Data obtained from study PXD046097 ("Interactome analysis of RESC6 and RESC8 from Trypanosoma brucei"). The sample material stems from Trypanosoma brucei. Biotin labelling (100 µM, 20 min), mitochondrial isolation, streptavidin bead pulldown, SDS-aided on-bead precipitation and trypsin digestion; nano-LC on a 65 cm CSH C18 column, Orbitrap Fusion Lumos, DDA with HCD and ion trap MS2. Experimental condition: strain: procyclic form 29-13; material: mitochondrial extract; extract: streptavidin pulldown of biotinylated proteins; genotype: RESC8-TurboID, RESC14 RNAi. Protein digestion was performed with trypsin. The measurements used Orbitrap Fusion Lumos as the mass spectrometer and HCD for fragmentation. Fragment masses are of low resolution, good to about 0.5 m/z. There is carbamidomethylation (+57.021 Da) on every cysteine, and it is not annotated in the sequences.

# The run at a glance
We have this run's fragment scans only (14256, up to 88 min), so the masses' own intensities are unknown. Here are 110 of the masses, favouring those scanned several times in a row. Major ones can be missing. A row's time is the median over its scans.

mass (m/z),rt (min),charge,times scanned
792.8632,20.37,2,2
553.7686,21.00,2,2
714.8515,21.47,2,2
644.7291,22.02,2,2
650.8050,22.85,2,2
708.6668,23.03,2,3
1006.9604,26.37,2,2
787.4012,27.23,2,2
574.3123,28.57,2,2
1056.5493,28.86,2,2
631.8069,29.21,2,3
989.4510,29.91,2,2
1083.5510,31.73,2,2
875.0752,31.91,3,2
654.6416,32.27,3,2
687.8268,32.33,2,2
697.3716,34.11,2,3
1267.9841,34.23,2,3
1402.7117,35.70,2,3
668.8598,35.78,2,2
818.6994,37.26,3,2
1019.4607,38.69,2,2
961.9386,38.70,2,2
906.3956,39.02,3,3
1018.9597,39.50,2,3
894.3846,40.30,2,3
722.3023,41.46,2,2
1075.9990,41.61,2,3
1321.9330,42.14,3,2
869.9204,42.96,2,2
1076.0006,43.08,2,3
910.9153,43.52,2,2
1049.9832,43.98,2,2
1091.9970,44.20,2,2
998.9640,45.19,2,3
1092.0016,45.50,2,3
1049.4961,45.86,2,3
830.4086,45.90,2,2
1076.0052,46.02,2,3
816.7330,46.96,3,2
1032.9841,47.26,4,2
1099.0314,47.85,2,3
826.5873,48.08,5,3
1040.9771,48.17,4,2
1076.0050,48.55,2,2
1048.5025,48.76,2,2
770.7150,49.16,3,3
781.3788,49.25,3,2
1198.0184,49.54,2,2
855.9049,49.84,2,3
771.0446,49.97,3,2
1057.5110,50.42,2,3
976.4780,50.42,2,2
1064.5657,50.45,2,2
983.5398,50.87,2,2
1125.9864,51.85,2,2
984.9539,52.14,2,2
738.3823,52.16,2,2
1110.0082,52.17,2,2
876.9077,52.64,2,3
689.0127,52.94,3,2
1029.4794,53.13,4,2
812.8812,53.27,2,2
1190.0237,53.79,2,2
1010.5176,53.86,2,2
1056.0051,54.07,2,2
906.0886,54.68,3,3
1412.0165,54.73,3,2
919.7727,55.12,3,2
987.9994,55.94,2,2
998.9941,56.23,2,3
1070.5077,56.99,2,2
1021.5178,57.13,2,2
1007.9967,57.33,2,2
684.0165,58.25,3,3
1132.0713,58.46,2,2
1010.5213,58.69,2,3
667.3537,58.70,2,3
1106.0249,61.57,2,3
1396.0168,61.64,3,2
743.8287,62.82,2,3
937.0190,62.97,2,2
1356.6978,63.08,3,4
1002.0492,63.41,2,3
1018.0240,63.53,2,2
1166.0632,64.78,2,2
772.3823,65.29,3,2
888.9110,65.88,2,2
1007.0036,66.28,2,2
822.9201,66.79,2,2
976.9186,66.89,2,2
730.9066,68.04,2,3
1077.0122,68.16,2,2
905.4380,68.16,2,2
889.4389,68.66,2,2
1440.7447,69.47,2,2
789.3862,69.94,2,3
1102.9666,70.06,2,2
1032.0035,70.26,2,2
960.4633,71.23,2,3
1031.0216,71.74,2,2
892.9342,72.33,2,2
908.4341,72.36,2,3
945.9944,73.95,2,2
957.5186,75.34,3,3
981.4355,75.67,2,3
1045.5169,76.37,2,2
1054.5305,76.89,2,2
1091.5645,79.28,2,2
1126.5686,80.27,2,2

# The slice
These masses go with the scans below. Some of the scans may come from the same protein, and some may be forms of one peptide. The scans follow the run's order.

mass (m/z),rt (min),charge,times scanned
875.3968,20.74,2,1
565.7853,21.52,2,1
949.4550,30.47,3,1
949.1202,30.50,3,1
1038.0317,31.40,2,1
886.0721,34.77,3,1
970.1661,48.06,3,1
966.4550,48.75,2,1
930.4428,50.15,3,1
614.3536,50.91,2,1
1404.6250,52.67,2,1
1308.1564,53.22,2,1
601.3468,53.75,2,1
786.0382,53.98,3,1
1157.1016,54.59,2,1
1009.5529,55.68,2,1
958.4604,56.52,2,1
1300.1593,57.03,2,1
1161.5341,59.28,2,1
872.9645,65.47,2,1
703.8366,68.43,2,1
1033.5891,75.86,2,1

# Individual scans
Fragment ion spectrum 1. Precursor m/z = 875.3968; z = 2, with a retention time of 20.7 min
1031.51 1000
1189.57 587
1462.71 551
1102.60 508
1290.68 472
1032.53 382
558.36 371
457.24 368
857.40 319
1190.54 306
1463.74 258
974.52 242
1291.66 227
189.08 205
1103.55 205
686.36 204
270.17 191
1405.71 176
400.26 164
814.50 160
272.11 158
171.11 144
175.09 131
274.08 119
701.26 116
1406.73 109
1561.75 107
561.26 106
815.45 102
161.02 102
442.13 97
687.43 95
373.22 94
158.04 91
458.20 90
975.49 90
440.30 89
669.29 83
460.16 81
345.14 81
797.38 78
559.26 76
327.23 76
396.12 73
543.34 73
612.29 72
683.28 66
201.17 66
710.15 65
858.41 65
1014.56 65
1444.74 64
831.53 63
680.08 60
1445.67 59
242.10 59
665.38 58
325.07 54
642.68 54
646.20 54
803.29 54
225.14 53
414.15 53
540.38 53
Annotation:
175.09,y1 +R
400.26,y3 +PQ
457.24,y4 +G
558.36,y5 +T
686.36,y6 +Q
814.50,y7 +Q
974.52,y8 +C
1031.51,y9 +G
1102.60,y10 +A
1189.57,y11 +S
1290.68,y12 +T
1405.71,y13 +D
1462.71,y14 +G
1561.75,y15 +V
189.08,b2 +ST
345.14,b4 +VG
460.16,b5 +D
561.26,b6 +T
440.30,y4-NH3
540.38,y5-H2O
669.29,y6-NH3
797.38,y7-NH3
1014.56,y9-NH3
1444.74,y14-H2O
171.11,b2-H2O
270.17,b3-H2O
327.23,b4-H2O
442.13,b5-H2O
543.34,b6-H2O
701.26,b8-H2O
161.02,a2
458.20,y4+i
559.26,y5+i
687.43,y6+i
815.45,y7+i
975.49,y8+i
1032.53,y9+i
1103.55,y10+i
1190.54,y11+i
1291.66,y12+i
1406.73,y13+i
1463.74,y14+i
Candidate: STVGDTSAGCQQTGPQR (0.99)
Source protein: DUF6787 domain-containing protein (Tb10.61.1290, Q387Y9)

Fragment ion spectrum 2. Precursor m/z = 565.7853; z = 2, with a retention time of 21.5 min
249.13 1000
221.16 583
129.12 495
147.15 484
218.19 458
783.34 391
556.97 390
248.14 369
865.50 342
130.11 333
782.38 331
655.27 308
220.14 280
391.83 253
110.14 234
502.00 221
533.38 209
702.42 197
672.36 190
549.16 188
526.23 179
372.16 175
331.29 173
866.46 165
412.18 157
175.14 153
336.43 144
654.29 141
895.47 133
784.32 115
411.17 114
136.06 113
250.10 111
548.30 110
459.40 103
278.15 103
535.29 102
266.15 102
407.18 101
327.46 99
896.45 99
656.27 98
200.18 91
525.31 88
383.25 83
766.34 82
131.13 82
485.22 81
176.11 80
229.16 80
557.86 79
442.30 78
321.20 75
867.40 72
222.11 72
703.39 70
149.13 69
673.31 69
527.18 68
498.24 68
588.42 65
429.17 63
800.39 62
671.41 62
Annotation:
147.15,y1 +K
218.19,y2 +A
331.29,y3 +L
459.40,y4 +Q
588.42,y5 +E
702.42,y6 +N
865.50,y7 +Y
502.00,y8(2+) +H
266.15,b2 +QH
429.17,b3 +Y
672.36,b5 +NE
800.39,b6 +Q
129.12,y1-H2O
200.18,y2-H2O
442.30,y4-NH3
248.14,b2-H2O
249.13,b2-NH3
411.17,b3-H2O
412.18,b3-NH3
525.31,b4-H2O
526.23,b4-NH3
654.29,b5-H2O
655.27,b5-NH3
782.38,b6-H2O
783.34,b6-NH3
895.47,b7-H2O
556.97,precursor-H2O(2+)
110.14,imm H
136.06,imm Y
527.18,b4-NH3+i
656.27,b5-NH3+i
673.31,b5+i
703.39,y6+i
784.32,b6-NH3+i
866.46,y7+i
Candidate: QHYNEQLAK (0.99)
Source protein: Prokaryotic-type class I peptide chain release factors domain-containing protein (Tb10.70.7440, Q38CG3)

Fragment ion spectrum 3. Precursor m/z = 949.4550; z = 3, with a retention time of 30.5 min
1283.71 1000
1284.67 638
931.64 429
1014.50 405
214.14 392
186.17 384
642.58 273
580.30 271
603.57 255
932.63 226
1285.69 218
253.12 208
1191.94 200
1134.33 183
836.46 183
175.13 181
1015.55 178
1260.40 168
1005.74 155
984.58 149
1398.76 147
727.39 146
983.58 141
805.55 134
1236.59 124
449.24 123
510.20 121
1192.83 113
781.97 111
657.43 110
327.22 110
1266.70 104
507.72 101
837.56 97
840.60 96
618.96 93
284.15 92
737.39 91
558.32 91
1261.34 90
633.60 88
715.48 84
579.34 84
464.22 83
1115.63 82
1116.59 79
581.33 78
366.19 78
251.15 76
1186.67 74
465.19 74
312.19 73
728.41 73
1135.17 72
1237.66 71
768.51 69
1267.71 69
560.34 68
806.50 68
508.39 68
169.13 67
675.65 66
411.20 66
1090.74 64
Annotation:
175.13,y1 +R
312.19,y2 +H
449.24,y3 +H
1014.50,y8
507.72,y8(2+)
1115.63,y9 +T
558.32,y9(2+)
1186.67,y10 +A
1283.71,y11 +P
642.58,y11(2+)
1398.76,y12 +D
768.51,y13(2+) +H
931.64,y16(2+) +PTE
1005.74,y17(2+) +F
1090.74,y19(2+) +AV
727.39,y19(3+)
1191.94,y21(2+) +DS
1260.40,y22(2+) +H
840.60,y22(3+)
214.14,b2 +NV
327.22,b3 +I
464.22,b4 +H
579.34,b5 +D
737.39,b7 +SA
836.46,b8 +V
983.58,b9 +F
781.97,b14(2+)
560.34,y4-H2O
1266.70,y11-NH3
186.17,a2
715.48,y5 or b13-H2O(2+)
1134.33,y20(2+) or b21(2+)
837.56,b8+i
1284.67,y11+i
Candidate: NVIHDSAVFPTEHDPATPTTHEHHR with an M+1 precursor (0.90)
Source protein: LysM domain-containing protein (Tb05.45E22.300, Q57Z45)

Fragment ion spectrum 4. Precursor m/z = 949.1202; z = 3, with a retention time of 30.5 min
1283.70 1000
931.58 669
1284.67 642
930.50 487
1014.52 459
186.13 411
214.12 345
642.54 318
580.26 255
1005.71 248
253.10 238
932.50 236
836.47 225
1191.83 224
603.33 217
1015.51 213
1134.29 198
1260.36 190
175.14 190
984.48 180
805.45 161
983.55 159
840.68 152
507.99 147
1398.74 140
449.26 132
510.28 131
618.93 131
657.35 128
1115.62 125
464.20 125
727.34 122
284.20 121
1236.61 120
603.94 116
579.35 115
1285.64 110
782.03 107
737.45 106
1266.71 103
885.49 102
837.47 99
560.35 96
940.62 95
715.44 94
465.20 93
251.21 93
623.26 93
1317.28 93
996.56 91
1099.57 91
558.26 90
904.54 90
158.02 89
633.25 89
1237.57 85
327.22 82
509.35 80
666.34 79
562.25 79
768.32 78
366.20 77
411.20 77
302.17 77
Annotation:
175.14,y1 +R
449.26,y3 +HH
715.44,y5 +HE
1014.52,y8 +PTT
507.99,y8(2+)
1115.62,y9 +T
558.26,y9(2+)
1283.70,y11 +PA
642.54,y11(2+)
1398.74,y12 +D
768.32,y13(2+) +H
1005.71,y17(2+)
1134.29,y20(2+) +SAV
1191.83,y21(2+) +D
1260.36,y22(2+) +H
840.68,y22(3+)
214.12,b2 +NV
327.22,b3 +I
464.20,b4 +H
579.35,b5 +D
666.34,b6 +S
737.45,b7 +A
836.47,b8 +V
983.55,b9 +F
782.03,b14(2+)
560.35,y4-H2O
562.25,b5-NH3
186.13,a2
996.56,y8-H2O or y17-H2O(2+)
837.47,b8+i
1284.67,y11+i
Candidate: NVIHDSAVFPTEHDPATPTTHEHHR (0.99)
Source protein: LysM domain-containing protein (Tb05.45E22.300, Q57Z45)

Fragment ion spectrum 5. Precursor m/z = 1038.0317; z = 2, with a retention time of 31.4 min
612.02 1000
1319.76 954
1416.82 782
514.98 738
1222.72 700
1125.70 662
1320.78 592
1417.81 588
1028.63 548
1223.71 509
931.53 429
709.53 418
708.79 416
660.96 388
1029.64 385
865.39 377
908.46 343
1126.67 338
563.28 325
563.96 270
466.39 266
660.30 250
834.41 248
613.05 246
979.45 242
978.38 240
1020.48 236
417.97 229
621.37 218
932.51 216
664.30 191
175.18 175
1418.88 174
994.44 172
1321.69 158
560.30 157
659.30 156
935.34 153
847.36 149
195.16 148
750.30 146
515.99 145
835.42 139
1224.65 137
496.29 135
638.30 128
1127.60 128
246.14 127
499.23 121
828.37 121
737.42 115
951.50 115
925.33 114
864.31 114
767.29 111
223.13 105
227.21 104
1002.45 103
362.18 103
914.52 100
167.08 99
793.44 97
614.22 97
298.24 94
Annotation:
175.18,y1 +R
496.29,y4 +PSH
737.42,y7 +PGS
834.41,y8 +P
931.53,y9 +P
1028.63,y10 +P
514.98,y10(2+)
1125.70,y11 +P
563.28,y11(2+)
1222.72,y12 +P
612.02,y12(2+)
1319.76,y13 +P
1416.82,y14 +P
708.79,y14(2+)
227.21,b2 +IL
298.24,b3 +A
499.23,b5 +SN
659.30,b6 +C
914.52,y9-NH3
1126.67,y11+i
1223.71,y12+i
1320.78,y13+i
1417.81,y14+i
Candidate: ILASNCPPPPPPPPGSPSHR (0.99)
Source protein: Flagellum targeting protein kharon1 (Tb10.6k15.1500, Q38A80)

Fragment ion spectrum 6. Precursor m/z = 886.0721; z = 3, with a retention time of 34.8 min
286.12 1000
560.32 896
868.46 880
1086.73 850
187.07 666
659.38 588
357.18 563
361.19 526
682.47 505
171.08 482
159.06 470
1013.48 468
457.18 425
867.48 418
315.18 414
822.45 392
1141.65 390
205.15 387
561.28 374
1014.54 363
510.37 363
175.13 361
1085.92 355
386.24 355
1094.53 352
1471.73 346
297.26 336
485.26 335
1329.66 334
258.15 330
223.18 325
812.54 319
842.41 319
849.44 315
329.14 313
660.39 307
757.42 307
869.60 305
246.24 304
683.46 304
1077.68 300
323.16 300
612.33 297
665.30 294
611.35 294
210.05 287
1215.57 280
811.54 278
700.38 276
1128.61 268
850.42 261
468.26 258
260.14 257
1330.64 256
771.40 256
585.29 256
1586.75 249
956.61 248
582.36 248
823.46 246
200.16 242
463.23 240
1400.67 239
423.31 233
Annotation:
260.14,y2 +LK
423.31,y3 +Y
510.37,y4 +S
611.35,y5 +T
682.47,y6 +A
811.54,y7 +E
1013.48,y9 +SD
1128.61,y10 +D
1215.57,y11 +S
1329.66,y12 +N
1400.67,y13 +A
1471.73,y14 +A
1586.75,y15 +D
1085.92,y20(2+)
171.08,b2 +VA
286.12,b3 +D
357.18,b4 +A
485.26,b5 +Q
582.36,b6 +P
468.26,b5-NH3
258.15,a3
665.30,y12(2+) or b7-H2O
1014.54,y9+i
1330.64,y12+i
Candidate: VADAQPTEEKDAANSDSDEATSYLK with an M+1 precursor (0.90)
Source protein: RNA editing associated helicase 2 (REH2, Q581T1)

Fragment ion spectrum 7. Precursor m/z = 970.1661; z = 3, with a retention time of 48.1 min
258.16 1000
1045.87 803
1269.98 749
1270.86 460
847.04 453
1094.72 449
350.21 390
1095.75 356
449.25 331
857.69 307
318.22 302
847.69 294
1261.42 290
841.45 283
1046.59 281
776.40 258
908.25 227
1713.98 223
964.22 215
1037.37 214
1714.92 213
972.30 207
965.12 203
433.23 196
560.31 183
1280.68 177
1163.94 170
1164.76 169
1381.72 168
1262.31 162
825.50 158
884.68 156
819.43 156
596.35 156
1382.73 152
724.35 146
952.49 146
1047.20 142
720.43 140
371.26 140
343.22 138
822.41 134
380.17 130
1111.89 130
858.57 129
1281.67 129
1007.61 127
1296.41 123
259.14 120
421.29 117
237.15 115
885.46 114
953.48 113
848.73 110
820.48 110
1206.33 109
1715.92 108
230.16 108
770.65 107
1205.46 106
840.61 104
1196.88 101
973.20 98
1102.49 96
Annotation:
318.22,y3 +GNK
433.23,y4 +D
972.30,y17(2+)
1045.87,y18(2+) +F
1094.72,y19(2+) +V
1163.94,y20(2+) +H
776.40,y20(3+)
1269.98,y22(2+) +PD
847.04,y22(3+)
884.68,y23(3+) +I
258.16,b3 +GAE
371.26,b4 +I
720.43,b7 +PDH
819.43,b8 +V
1296.41,b23(2+)
230.16,a3
343.22,a4
1381.72,b25(2+) or y24-H2O(2+)
964.22,precursor-H2O(3+)
Candidate: GAEIPDHVFQ(deam)TPAVIERPEIFKDGNK (0.30); or GAEIPDHVFQTPAVIERPEIFKDGN(deam)K (0.05)
Source protein: Cytochrome c oxidase subunit V, putative (Tb09.160.1820, Q38FK9), if the peptide is right

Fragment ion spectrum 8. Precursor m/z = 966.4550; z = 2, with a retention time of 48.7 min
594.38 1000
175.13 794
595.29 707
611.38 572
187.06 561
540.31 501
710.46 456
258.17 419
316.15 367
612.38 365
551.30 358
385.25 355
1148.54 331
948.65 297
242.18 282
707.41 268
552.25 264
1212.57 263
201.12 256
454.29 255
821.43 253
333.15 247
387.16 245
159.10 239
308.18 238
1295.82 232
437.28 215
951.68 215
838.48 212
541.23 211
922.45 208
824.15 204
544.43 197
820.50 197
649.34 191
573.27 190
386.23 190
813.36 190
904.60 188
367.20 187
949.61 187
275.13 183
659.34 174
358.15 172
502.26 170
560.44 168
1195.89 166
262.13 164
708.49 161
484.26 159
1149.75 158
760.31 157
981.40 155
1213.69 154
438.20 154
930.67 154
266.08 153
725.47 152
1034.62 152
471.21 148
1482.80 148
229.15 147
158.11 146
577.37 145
Annotation:
275.13,y2 +QK
540.31,y4 +HQ
710.46,y6 +GI
838.48,y7 +Q
951.68,y8 +L
1212.57,y10 +NM(ox)
187.06,b2 +DA
258.17,b3 +A
387.16,b4 +E
502.26,b5 +D
573.27,b6 +A
981.40,b9 +FNM(ox)
385.25,y3-H2O
820.50,y7-H2O
821.43,y7-NH3
484.26,b5-H2O
159.10,a2
541.23,y4+i
1213.69,y10+i
Candidate: DAAEDAFNM(ox)LQGIHQQK (0.99)
Source protein: Prokaryotic-type class I peptide chain release factors domain-containing protein (Tb10.70.7440, Q38CG3)

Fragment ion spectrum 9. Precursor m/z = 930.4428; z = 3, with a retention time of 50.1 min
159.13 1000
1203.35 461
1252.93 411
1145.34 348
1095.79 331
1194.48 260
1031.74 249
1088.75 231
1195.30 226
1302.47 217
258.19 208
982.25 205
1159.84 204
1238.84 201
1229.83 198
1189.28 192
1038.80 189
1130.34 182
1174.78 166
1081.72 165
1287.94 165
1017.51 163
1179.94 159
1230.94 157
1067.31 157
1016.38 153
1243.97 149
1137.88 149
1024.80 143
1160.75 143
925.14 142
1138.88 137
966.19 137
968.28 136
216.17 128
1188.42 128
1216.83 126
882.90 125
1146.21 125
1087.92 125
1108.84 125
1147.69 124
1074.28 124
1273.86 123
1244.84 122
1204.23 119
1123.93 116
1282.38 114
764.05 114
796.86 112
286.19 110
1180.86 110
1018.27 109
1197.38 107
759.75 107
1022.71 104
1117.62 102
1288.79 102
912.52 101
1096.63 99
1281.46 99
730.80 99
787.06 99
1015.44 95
Annotation: none made
Candidate: no reliable match

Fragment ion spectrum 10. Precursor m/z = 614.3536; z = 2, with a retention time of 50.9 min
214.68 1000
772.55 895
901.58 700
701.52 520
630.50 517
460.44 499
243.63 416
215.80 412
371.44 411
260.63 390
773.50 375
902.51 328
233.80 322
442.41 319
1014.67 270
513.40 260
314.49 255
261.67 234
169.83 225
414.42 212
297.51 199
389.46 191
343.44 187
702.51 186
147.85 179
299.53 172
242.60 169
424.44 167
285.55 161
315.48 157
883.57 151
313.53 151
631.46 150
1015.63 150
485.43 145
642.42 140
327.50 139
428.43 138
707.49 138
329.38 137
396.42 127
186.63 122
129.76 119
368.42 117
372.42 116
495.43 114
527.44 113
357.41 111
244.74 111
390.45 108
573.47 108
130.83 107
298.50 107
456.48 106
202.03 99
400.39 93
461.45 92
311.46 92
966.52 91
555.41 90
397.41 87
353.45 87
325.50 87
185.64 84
Annotation:
389.46,y3 +EIK
460.44,y4 +A
573.47,y5 +I
630.50,y6 +G
701.52,y7 +A
772.55,y8 +A
901.58,y9 +E
1014.67,y10 +L
456.48,b5
527.44,b6 +A
555.41,y5-H2O
883.57,y9-H2O
428.43,a5
442.41,y4-H2O or y9-H2O(2+)
461.45,y4+i
631.46,y6+i
702.51,y7+i
773.50,y8+i
902.51,y9+i
1015.63,y10+i
Candidate: GGVLEAAGIAEIK (0.99)
Source protein: Acetyl-CoA carboxylase, putative (Tb08.10K10.720, Q57YR7)

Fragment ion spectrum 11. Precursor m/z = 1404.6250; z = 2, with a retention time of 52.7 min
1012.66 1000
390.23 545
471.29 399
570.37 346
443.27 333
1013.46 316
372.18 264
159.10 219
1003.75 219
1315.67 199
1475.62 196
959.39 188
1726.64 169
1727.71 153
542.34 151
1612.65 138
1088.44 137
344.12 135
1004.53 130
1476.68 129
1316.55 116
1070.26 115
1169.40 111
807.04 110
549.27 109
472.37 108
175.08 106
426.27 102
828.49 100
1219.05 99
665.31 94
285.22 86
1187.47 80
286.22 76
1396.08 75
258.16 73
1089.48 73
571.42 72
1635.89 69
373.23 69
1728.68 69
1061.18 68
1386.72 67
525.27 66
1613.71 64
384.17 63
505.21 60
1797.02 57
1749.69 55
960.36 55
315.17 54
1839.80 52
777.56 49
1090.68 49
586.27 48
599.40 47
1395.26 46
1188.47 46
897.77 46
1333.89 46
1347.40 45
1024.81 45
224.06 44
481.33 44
Annotation:
175.08,y1 +R
390.23,y4 +GSA
505.21,y5 +D
665.31,y6 +C
828.49,y7 +Y
959.39,y8 +M
1088.44,y9 +E
1187.47,y10 +V
1475.62,y13 +CGA
1612.65,y14 +H
807.04,y14(2+)
1727.71,y15 +N(deam)
1012.66,y18(2+) +PSI
1219.05,y22(2+)
372.18,b4
471.29,b5 +V
570.37,b6 +V
315.17,y3-H2O
344.12,a4
443.27,a5
542.34,a6
1169.40,y21(2+) or y10-H2O
1315.67,y12 or b13-H2O
159.10,imm W
472.37,b5+i
571.42,b6+i
960.36,y8+i
1089.48,y9+i
1188.47,y10+i
1613.71,y14+i
1728.68,y15+i
Candidate: GGAWVVVDPSIN(deam)HCGAVEMYCDGSAR (0.60); or GGAWVVVDPSINHCGAVEMYCDGSAR with an M+1 precursor (0.10)
Source protein: Acetyl-CoA carboxylase, putative (Tb08.10K10.720, Q57YR7), if the peptide is right

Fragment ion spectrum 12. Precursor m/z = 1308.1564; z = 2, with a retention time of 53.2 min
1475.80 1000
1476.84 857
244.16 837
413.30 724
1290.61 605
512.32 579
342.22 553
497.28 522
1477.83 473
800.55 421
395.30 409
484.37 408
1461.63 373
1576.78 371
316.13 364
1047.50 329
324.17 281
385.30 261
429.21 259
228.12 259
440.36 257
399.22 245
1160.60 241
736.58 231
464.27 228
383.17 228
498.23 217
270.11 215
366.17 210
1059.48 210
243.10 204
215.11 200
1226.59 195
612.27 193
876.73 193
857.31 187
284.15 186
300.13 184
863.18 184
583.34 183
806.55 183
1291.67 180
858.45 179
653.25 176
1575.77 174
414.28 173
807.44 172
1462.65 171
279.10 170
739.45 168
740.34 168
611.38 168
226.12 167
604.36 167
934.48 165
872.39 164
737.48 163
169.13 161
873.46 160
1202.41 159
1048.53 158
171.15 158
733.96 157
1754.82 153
Annotation:
244.16,y2 +PK
440.36,y4 +PV
497.28,y5 +G
800.55,y8 +GM(ox)V
1059.48,y11 +GSD
1290.61,y14 +GSS
1461.63,y16 +GN
1575.77,y17 +N
243.10,b2 +EL
342.22,b3 +V
413.30,b4 +A
512.32,b5 +V
611.38,b6 +V
739.45,b7 +Q
226.12,y2-H2O
324.17,b3-H2O
395.30,b4-H2O
215.11,a2
385.30,a4
484.37,a5
583.34,a6
414.28,b4+i
498.23,y5+i
1291.67,y14+i
1462.65,y16+i
Candidate: ELVAVVQSTLNGNGSSGSDGM(ox)VGPVPK (0.99)
Source protein: Prokaryotic-type class I peptide chain release factors domain-containing protein (Tb10.70.7440, Q38CG3)

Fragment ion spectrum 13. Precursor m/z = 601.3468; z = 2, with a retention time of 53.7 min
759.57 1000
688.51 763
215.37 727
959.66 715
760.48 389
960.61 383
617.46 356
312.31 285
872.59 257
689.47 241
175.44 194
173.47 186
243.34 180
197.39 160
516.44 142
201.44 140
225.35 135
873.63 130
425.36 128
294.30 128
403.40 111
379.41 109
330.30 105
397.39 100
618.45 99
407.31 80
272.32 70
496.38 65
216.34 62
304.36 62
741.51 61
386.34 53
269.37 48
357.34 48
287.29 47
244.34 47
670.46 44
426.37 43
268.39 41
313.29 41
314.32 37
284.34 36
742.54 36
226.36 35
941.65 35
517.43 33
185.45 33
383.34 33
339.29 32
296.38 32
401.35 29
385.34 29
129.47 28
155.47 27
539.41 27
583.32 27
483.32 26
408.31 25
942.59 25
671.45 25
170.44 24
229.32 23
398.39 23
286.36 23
Annotation:
304.36,y2 +ER
403.40,y3 +V
516.44,y4 +L
617.46,y5 +T
688.51,y6 +A
759.57,y7 +A
872.59,y8 +L
959.66,y9 +S
243.34,b2 +EL
330.30,b3 +S
286.36,y2-H2O
287.29,y2-NH3
385.34,y3-H2O
386.34,y3-NH3
670.46,y6-H2O
741.51,y7-H2O
941.65,y9-H2O
225.35,b2-H2O
312.31,b3-H2O
425.36,b4-H2O
496.38,b5-H2O
215.37,a2
517.43,y4+i
618.45,y5+i
689.47,y6+i
760.48,y7+i
873.63,y8+i
960.61,y9+i
Candidate: ELSLAATLVER (0.99)
Source protein: Acetyl-CoA carboxylase, putative (Tb08.10K10.720, Q57YR7)

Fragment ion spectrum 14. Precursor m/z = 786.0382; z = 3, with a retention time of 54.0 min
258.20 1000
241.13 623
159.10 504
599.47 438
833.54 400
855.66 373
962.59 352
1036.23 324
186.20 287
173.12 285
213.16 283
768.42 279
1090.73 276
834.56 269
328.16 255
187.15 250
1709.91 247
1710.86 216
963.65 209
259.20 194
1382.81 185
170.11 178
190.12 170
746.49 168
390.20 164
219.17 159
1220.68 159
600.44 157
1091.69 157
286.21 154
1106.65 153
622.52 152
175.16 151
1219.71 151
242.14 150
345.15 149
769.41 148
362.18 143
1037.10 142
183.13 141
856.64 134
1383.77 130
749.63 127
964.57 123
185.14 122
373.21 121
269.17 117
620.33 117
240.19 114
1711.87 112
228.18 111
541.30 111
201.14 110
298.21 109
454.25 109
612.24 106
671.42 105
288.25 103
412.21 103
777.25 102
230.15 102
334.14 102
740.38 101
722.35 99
Annotation:
175.16,y1 +R
288.25,y2 +L
599.47,y5 +PTL
746.49,y6 +F
833.54,y7 +S
962.59,y8 +E
1090.73,y9 +K
1219.71,y10 +E
1382.81,y11 +Y
749.63,y12(2+) +D
1709.91,y14 +PD
855.66,y14(2+)
1036.23,y18(2+)
286.21,b2 +WV
373.21,b3 +S
412.21,b4-H2O
258.20,a2
159.10,imm W
600.44,y5+i
834.56,y7+i
963.65,y8+i
1383.77,y11+i
1710.86,y14+i
Candidate: WVSGGCPDDYEKESFPTLLR (0.99)
Source protein: Uncharacterized protein (Tb05.3C6.60, Q582F0)

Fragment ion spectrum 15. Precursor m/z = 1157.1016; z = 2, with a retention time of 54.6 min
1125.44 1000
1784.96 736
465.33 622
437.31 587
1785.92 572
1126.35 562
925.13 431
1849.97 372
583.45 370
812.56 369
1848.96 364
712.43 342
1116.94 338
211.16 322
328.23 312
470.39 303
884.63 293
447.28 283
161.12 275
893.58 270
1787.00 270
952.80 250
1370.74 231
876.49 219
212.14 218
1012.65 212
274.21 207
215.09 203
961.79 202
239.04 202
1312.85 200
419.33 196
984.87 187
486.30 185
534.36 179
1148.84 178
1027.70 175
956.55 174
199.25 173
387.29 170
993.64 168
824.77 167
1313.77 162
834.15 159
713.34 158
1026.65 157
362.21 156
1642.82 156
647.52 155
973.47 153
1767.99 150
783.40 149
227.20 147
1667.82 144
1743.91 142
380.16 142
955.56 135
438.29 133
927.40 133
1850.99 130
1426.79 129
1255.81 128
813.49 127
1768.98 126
Annotation:
486.30,y4
712.43,y6 +PE
783.40,y7 +A
884.63,y8 +T
955.56,y9 +A
1026.65,y10 +A
1370.74,y14
1642.82,y17 +GSQ
1743.91,y18 +T
993.64,y20(2+) +LE
215.09,b2 +DV
328.23,b3 +L
713.34,y6+i
Candidate: DVLLETGSQGGMVAATAPEPTLR (0.98)
Source protein: Uncharacterized protein (Tb03.25B21.30, Q57XK5)

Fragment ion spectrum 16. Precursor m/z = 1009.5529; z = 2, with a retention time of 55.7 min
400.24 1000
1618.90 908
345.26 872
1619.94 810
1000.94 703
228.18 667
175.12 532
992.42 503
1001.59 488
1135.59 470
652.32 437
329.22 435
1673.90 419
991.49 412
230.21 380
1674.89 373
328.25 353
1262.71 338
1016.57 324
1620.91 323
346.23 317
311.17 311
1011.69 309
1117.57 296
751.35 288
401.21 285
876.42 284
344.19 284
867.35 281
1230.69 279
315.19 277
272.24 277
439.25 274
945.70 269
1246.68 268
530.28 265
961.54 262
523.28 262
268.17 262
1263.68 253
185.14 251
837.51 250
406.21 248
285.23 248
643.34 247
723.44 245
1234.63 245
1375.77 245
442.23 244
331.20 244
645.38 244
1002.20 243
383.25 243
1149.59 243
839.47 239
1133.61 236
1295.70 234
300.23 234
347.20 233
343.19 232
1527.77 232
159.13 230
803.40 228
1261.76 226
Annotation:
175.12,y1 +R
345.26,y3 +VA
1295.70,y11
1618.90,y14 +PLL
945.70,y16(2+) +RD
285.23,b2 +KR
400.24,b3 +D
723.44,b6 +PLL
1673.90,b14
837.51,b14(2+)
228.18,y2-H2O
328.25,y3-NH3
442.23,y4-H2O
530.28,y5-NH3
803.40,y7-NH3
1149.59,y10-H2O
268.17,b2-NH3
383.25,b3-NH3
1000.94,precursor-H2O(2+)
401.21,b3+i
1619.94,y14+i
1674.89,b14+i
Candidate: KRDPLLQFSLLCSDVAR (0.90)
Source protein: Prokaryotic-type class I peptide chain release factors domain-containing protein (Tb10.70.7440, Q38CG3)

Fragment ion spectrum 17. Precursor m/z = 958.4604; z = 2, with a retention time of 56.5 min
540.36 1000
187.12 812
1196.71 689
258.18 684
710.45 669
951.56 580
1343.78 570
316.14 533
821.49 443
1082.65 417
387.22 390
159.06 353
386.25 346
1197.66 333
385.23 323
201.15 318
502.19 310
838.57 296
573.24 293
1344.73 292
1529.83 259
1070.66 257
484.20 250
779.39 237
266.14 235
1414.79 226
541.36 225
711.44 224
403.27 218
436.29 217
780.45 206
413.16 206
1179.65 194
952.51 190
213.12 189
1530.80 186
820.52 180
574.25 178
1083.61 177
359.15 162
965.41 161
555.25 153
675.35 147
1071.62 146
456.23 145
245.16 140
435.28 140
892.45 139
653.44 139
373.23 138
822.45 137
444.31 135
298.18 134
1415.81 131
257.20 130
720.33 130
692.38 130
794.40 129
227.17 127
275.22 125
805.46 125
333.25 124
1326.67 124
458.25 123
Relative to scan 8, the neutral mass is about 15.99 Da lighter. Recurring here: scan 8's b4, b5, b6, y2, y4, y6, y7 and y8. Moved by the same mass: scan 8's b9 to 965.41, y10 to 1196.71.
Annotation:
275.22,y2 +QK
403.27,y3 +Q
540.36,y4 +H
653.44,y5 +I
710.45,y6 +G
838.57,y7 +Q
951.56,y8 +L
1082.65,y9 +M
1196.71,y10 +N
1343.78,y11 +F
1414.79,y12 +A
1529.83,y13 +D
187.12,b2 +DA
258.18,b3 +A
387.22,b4 +E
502.19,b5 +D
573.24,b6 +A
720.33,b7 +F
965.41,b9 +NM
257.20,y2-H2O
385.23,y3-H2O
386.25,y3-NH3
820.52,y7-H2O
1179.65,y10-NH3
484.20,b5-H2O
555.25,b6-H2O
159.06,a2
359.15,a4
692.38,a7
821.49,b15(2+) or y7-NH3
541.36,y4+i
711.44,y6+i
952.51,y8+i
1083.61,y9+i
1197.66,y10+i
1344.73,y11+i
1415.81,y12+i
1530.80,y13+i
Candidate: DAAEDAFNMLQGIHQQK (0.99)
Source protein: Prokaryotic-type class I peptide chain release factors domain-containing protein (Tb10.70.7440, Q38CG3)

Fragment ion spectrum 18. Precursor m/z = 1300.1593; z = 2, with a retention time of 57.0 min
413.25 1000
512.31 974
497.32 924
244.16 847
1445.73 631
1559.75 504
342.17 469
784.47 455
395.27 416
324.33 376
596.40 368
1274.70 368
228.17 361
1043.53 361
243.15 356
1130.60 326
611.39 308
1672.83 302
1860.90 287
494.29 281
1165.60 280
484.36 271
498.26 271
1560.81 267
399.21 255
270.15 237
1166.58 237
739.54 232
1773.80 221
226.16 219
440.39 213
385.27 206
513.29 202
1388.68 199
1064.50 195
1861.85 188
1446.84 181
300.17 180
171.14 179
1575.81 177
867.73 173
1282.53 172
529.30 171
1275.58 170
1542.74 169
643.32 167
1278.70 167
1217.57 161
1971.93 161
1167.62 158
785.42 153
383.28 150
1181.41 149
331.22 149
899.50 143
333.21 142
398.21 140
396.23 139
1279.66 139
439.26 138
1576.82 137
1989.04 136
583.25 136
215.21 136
Against scan 12, the neutral mass is about 15.99 Da lighter. Recurring here: scan 12's b3, b4, b5, b6, b7, y2, y4 and y5. Moved by the same mass: that scan's y8 to 784.47, y11 to 1043.53, y14 to 1274.70, y16 to 1445.73, y17 to 1559.75.
Annotation:
244.16,y2 +PK
440.39,y4 +PV
497.32,y5 +G
596.40,y6 +V
784.47,y8 +GM
899.50,y9 +D
1043.53,y11 +GS
1130.60,y12 +S
1217.57,y13 +S
1274.70,y14 +G
1388.68,y15 +N
1445.73,y16 +G
1559.75,y17 +N
1672.83,y18 +L
1773.80,y19 +T
1860.90,y20 +S
1989.04,y21 +Q
243.15,b2 +EL
342.17,b3 +V
413.25,b4 +A
512.31,b5 +V
611.39,b6 +V
739.54,b7 +Q
226.16,y2-H2O
1542.74,y17-NH3
1971.93,y21-NH3
324.33,b3-H2O
395.27,b4-H2O
494.29,b5-H2O
215.21,a2
385.27,a4
484.36,a5
396.23,b4-H2O+i
498.26,y5+i
513.29,b5+i
785.42,y8+i
1275.58,y14+i
1446.84,y16+i
1560.81,y17+i
1861.85,y20+i
Candidate: ELVAVVQSTLNGNGSSGSDGMVGPVPK (0.99)
Source protein: Prokaryotic-type class I peptide chain release factors domain-containing protein (Tb10.70.7440, Q38CG3)

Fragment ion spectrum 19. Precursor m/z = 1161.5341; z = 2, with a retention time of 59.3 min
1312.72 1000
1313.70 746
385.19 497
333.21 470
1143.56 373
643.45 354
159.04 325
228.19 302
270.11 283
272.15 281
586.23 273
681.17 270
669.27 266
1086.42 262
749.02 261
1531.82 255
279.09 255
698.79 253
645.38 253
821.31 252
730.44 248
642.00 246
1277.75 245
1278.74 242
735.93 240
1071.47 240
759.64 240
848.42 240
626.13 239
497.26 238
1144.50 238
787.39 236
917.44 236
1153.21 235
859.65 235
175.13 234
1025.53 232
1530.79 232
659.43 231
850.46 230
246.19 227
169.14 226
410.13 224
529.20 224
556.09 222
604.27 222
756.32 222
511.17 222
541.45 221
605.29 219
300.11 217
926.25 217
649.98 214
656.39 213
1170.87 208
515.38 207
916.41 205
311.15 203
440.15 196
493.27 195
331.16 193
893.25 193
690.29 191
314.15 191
Annotation:
175.13,y1 +R
246.19,y2 +A
659.43,y6
730.44,y7 +A
787.39,y8 +G
916.41,y9 +E
1086.42,y11 +AV
1312.72,y13 +PE
1530.79,y15 +SM
300.11,b2 +WI
228.19,y2-H2O
272.15,a2
1313.70,y13+i
1531.82,y15+i
Candidate: WIGM(ox)CQSMPEAVEGAGGWIAR (0.85); or WIGMCQSM(ox)PEAVEGAGGWIAR (0.15)
Source protein: Uncharacterized protein (Tb03.25B21.30, Q57XK5)

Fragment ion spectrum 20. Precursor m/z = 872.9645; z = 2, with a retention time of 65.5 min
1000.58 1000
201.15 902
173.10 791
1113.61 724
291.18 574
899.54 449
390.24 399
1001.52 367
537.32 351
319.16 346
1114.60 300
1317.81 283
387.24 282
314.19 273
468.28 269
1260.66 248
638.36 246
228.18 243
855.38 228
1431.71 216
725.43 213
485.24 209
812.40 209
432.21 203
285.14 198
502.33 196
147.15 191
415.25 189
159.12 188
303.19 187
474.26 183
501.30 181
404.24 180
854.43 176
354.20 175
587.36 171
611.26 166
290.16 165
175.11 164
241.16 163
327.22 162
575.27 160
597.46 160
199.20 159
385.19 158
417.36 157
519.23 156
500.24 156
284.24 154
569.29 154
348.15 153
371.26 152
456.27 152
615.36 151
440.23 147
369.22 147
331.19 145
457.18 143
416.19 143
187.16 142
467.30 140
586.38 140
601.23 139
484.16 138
Annotation:
147.15,y1 +K
291.18,y3 +GS
390.24,y4 +V
537.32,y5 +F
638.36,y6 +T
725.43,y7 +S
812.40,y8 +S
899.54,y9 +S
1000.58,y10 +T
1113.61,y11 +I
1260.66,y12 +F
1317.81,y13 +G
1431.71,y14 +N
201.15,b2 +SL
314.19,b3 +L
485.24,b5 +NG
467.30,b5-H2O
468.28,b5-NH3
615.36,b6-NH3
173.10,a2
1001.52,y10+i
1114.60,y11+i
Candidate: SLLNGFITSSSTFVGSK (0.99)
Source protein: Uncharacterized protein (Tb05.3C6.60, Q582F0)

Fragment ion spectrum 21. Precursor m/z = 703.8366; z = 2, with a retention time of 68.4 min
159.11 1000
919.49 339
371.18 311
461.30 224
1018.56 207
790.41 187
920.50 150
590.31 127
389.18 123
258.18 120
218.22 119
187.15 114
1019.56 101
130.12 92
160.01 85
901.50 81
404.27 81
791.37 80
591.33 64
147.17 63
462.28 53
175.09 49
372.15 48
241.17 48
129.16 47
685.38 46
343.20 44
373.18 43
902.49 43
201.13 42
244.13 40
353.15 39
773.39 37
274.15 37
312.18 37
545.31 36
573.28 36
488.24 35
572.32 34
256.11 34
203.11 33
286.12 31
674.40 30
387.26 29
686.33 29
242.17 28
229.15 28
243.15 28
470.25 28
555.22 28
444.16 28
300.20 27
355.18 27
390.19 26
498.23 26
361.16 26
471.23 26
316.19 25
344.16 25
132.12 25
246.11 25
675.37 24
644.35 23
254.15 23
Annotation:
147.17,y1 +K
218.22,y2 +A
404.27,y3 +W
461.30,y4 +G
590.31,y5 +E
790.41,y7 +SL
919.49,y8 +E
1018.56,y9 +V
203.11,b2 +DS
389.18,b3 +W
488.24,b4 +V
129.16,y1-H2O
130.12,y1-NH3
201.13,y2-NH3
572.32,y5-H2O
573.28,y5-NH3
685.38,y6-H2O
773.39,y7-NH3
901.50,y8-H2O
371.18,b3-H2O
470.25,b4-H2O
175.09,a2
361.16,a3
159.11,imm W
372.15,b3-H2O+i
390.19,b3+i
462.28,y4+i
591.33,y5+i
791.37,y7+i
920.50,y8+i
1019.56,y9+i
Candidate: DSWVESLEGWAK (0.99)
Source protein: Acetyl-CoA carboxylase, putative (Tb08.10K10.720, Q57YR7)

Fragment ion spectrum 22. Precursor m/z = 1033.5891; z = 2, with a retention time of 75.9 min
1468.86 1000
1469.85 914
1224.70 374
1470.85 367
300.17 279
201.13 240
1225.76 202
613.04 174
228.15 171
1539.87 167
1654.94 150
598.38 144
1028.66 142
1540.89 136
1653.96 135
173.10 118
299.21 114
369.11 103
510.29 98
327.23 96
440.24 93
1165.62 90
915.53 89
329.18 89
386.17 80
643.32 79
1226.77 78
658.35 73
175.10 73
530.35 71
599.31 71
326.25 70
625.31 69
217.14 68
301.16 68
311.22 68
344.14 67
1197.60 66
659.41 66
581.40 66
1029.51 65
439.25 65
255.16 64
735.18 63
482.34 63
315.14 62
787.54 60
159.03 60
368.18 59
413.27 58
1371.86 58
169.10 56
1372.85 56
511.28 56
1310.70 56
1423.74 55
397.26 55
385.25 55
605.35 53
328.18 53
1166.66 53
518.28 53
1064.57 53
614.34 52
Annotation:
175.10,y1 +R
530.35,y4 +LIE
658.35,y5 +Q
787.54,y6 +E
915.53,y7 +Q
1028.66,y8 +L
1224.70,y10 +PV
613.04,y10(2+)
1371.86,y11 +F
1468.86,y12 +P
735.18,y12(2+)
1539.87,y13 +A
1653.96,y14 +N
201.13,b2 +SL
300.17,b3 +V
413.27,b4 +L
598.38,b6 +NA
510.29,b5-NH3
581.40,b6-NH3
173.10,a2
385.25,a4
599.31,b6+i
1029.51,y8+i
1225.76,y10+i
1372.85,y11+i
1469.85,y12+i
1540.89,y13+i
1654.94,y14+i
Candidate: SLVLNAPFPVLQEQLIER (0.99)
Source protein: Paraflagellar rod component (Tb08.30K1.530, Q57TU7)

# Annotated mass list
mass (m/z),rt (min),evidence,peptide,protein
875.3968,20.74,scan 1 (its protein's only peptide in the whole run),STVGDTSAGCQQTGPQR,DUF6787 domain-containing protein (Q387Y9) (rests on one peptide)
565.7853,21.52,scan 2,QHYNEQLAK,Prokaryotic-type class I peptide chain release factors domain-containing protein (Q38CG3)
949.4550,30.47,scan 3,NVIHDSAVFPTEHDPATPTTHEHHR with an M+1 precursor,Tb05.45E22.300
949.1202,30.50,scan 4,NVIHDSAVFPTEHDPATPTTHEHHR,Tb05.45E22.300
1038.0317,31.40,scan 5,ILASNCPPPPPPPPGSPSHR,Flagellum targeting protein kharon1 (Q38A80)
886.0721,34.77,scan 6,VADAQPTEEKDAANSDSDEATSYLK with an M+1 precursor,REH2
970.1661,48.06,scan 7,GAEIPDHVFQ(deam)TPAVIERPEIFKDGNK (only a guess),"Cytochrome c oxidase subunit V, putative (Q38FK9), if the peptide is right"
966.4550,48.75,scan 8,DAAEDAFNM(ox)LQGIHQQK,Prokaryotic-type class I peptide chain release factors domain-containing protein (Q38CG3)
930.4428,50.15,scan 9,not assigned,-
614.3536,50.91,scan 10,GGVLEAAGIAEIK,Tb08.10K10.720
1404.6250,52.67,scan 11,GGAWVVVDPSIN(deam)HCGAVEMYCDGSAR (uncertain),"Tb08.10K10.720, if the peptide is right"
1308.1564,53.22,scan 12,ELVAVVQSTLNGNGSSGSDGM(ox)VGPVPK,Prokaryotic-type class I peptide chain release factors domain-containing protein (Q38CG3)
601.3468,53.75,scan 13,ELSLAATLVER,Tb08.10K10.720
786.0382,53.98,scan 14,WVSGGCPDDYEKESFPTLLR,Tb05.3C6.60
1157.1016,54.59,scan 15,DVLLETGSQGGMVAATAPEPTLR,Tb03.25B21.30
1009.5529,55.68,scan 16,KRDPLLQFSLLCSDVAR,Prokaryotic-type class I peptide chain release factors domain-containing protein (Q38CG3)
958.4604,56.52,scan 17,DAAEDAFNMLQGIHQQK,Prokaryotic-type class I peptide chain release factors domain-containing protein (Q38CG3)
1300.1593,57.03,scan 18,ELVAVVQSTLNGNGSSGSDGMVGPVPK,Prokaryotic-type class I peptide chain release factors domain-containing protein (Q38CG3)
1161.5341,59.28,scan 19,WIGM(ox)CQSMPEAVEGAGGWIAR (site uncertain),Tb03.25B21.30
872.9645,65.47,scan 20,SLLNGFITSSSTFVGSK,Tb05.3C6.60
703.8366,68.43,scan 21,DSWVESLEGWAK,Tb08.10K10.720
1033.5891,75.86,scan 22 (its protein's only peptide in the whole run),SLVLNAPFPVLQEQLIER,Tb08.30K1.530 (rests on one peptide)

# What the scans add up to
- Scans 2, 8, 12, 16, 17 and 18: 4 peptides of Prokaryotic-type class I peptide chain release factors domain-containing protein (Tb10.70.7440, Q38CG3). These scans cover residues 318-334, 345-361, 549-557 and 567-593 of its 632 residues.
- Scans 10, 13 and 21: 3 peptides of Acetyl-CoA carboxylase, putative (Tb08.10K10.720, Q57YR7). These scans cover residues 1810-1821, 1968-1980 and 2062-2072 of its 2181 residues. Scan 11 may belong here too.
- Scans 14 and 20: 2 peptides of Uncharacterized protein (Tb05.3C6.60, Q582F0). These scans cover residues 453-469 and 499-518 of its 529 residues.
- Scans 15 and 19: 2 peptides of Uncharacterized protein (Tb03.25B21.30, Q57XK5). These scans cover residues 153-173 and 266-288 of its 1163 residues.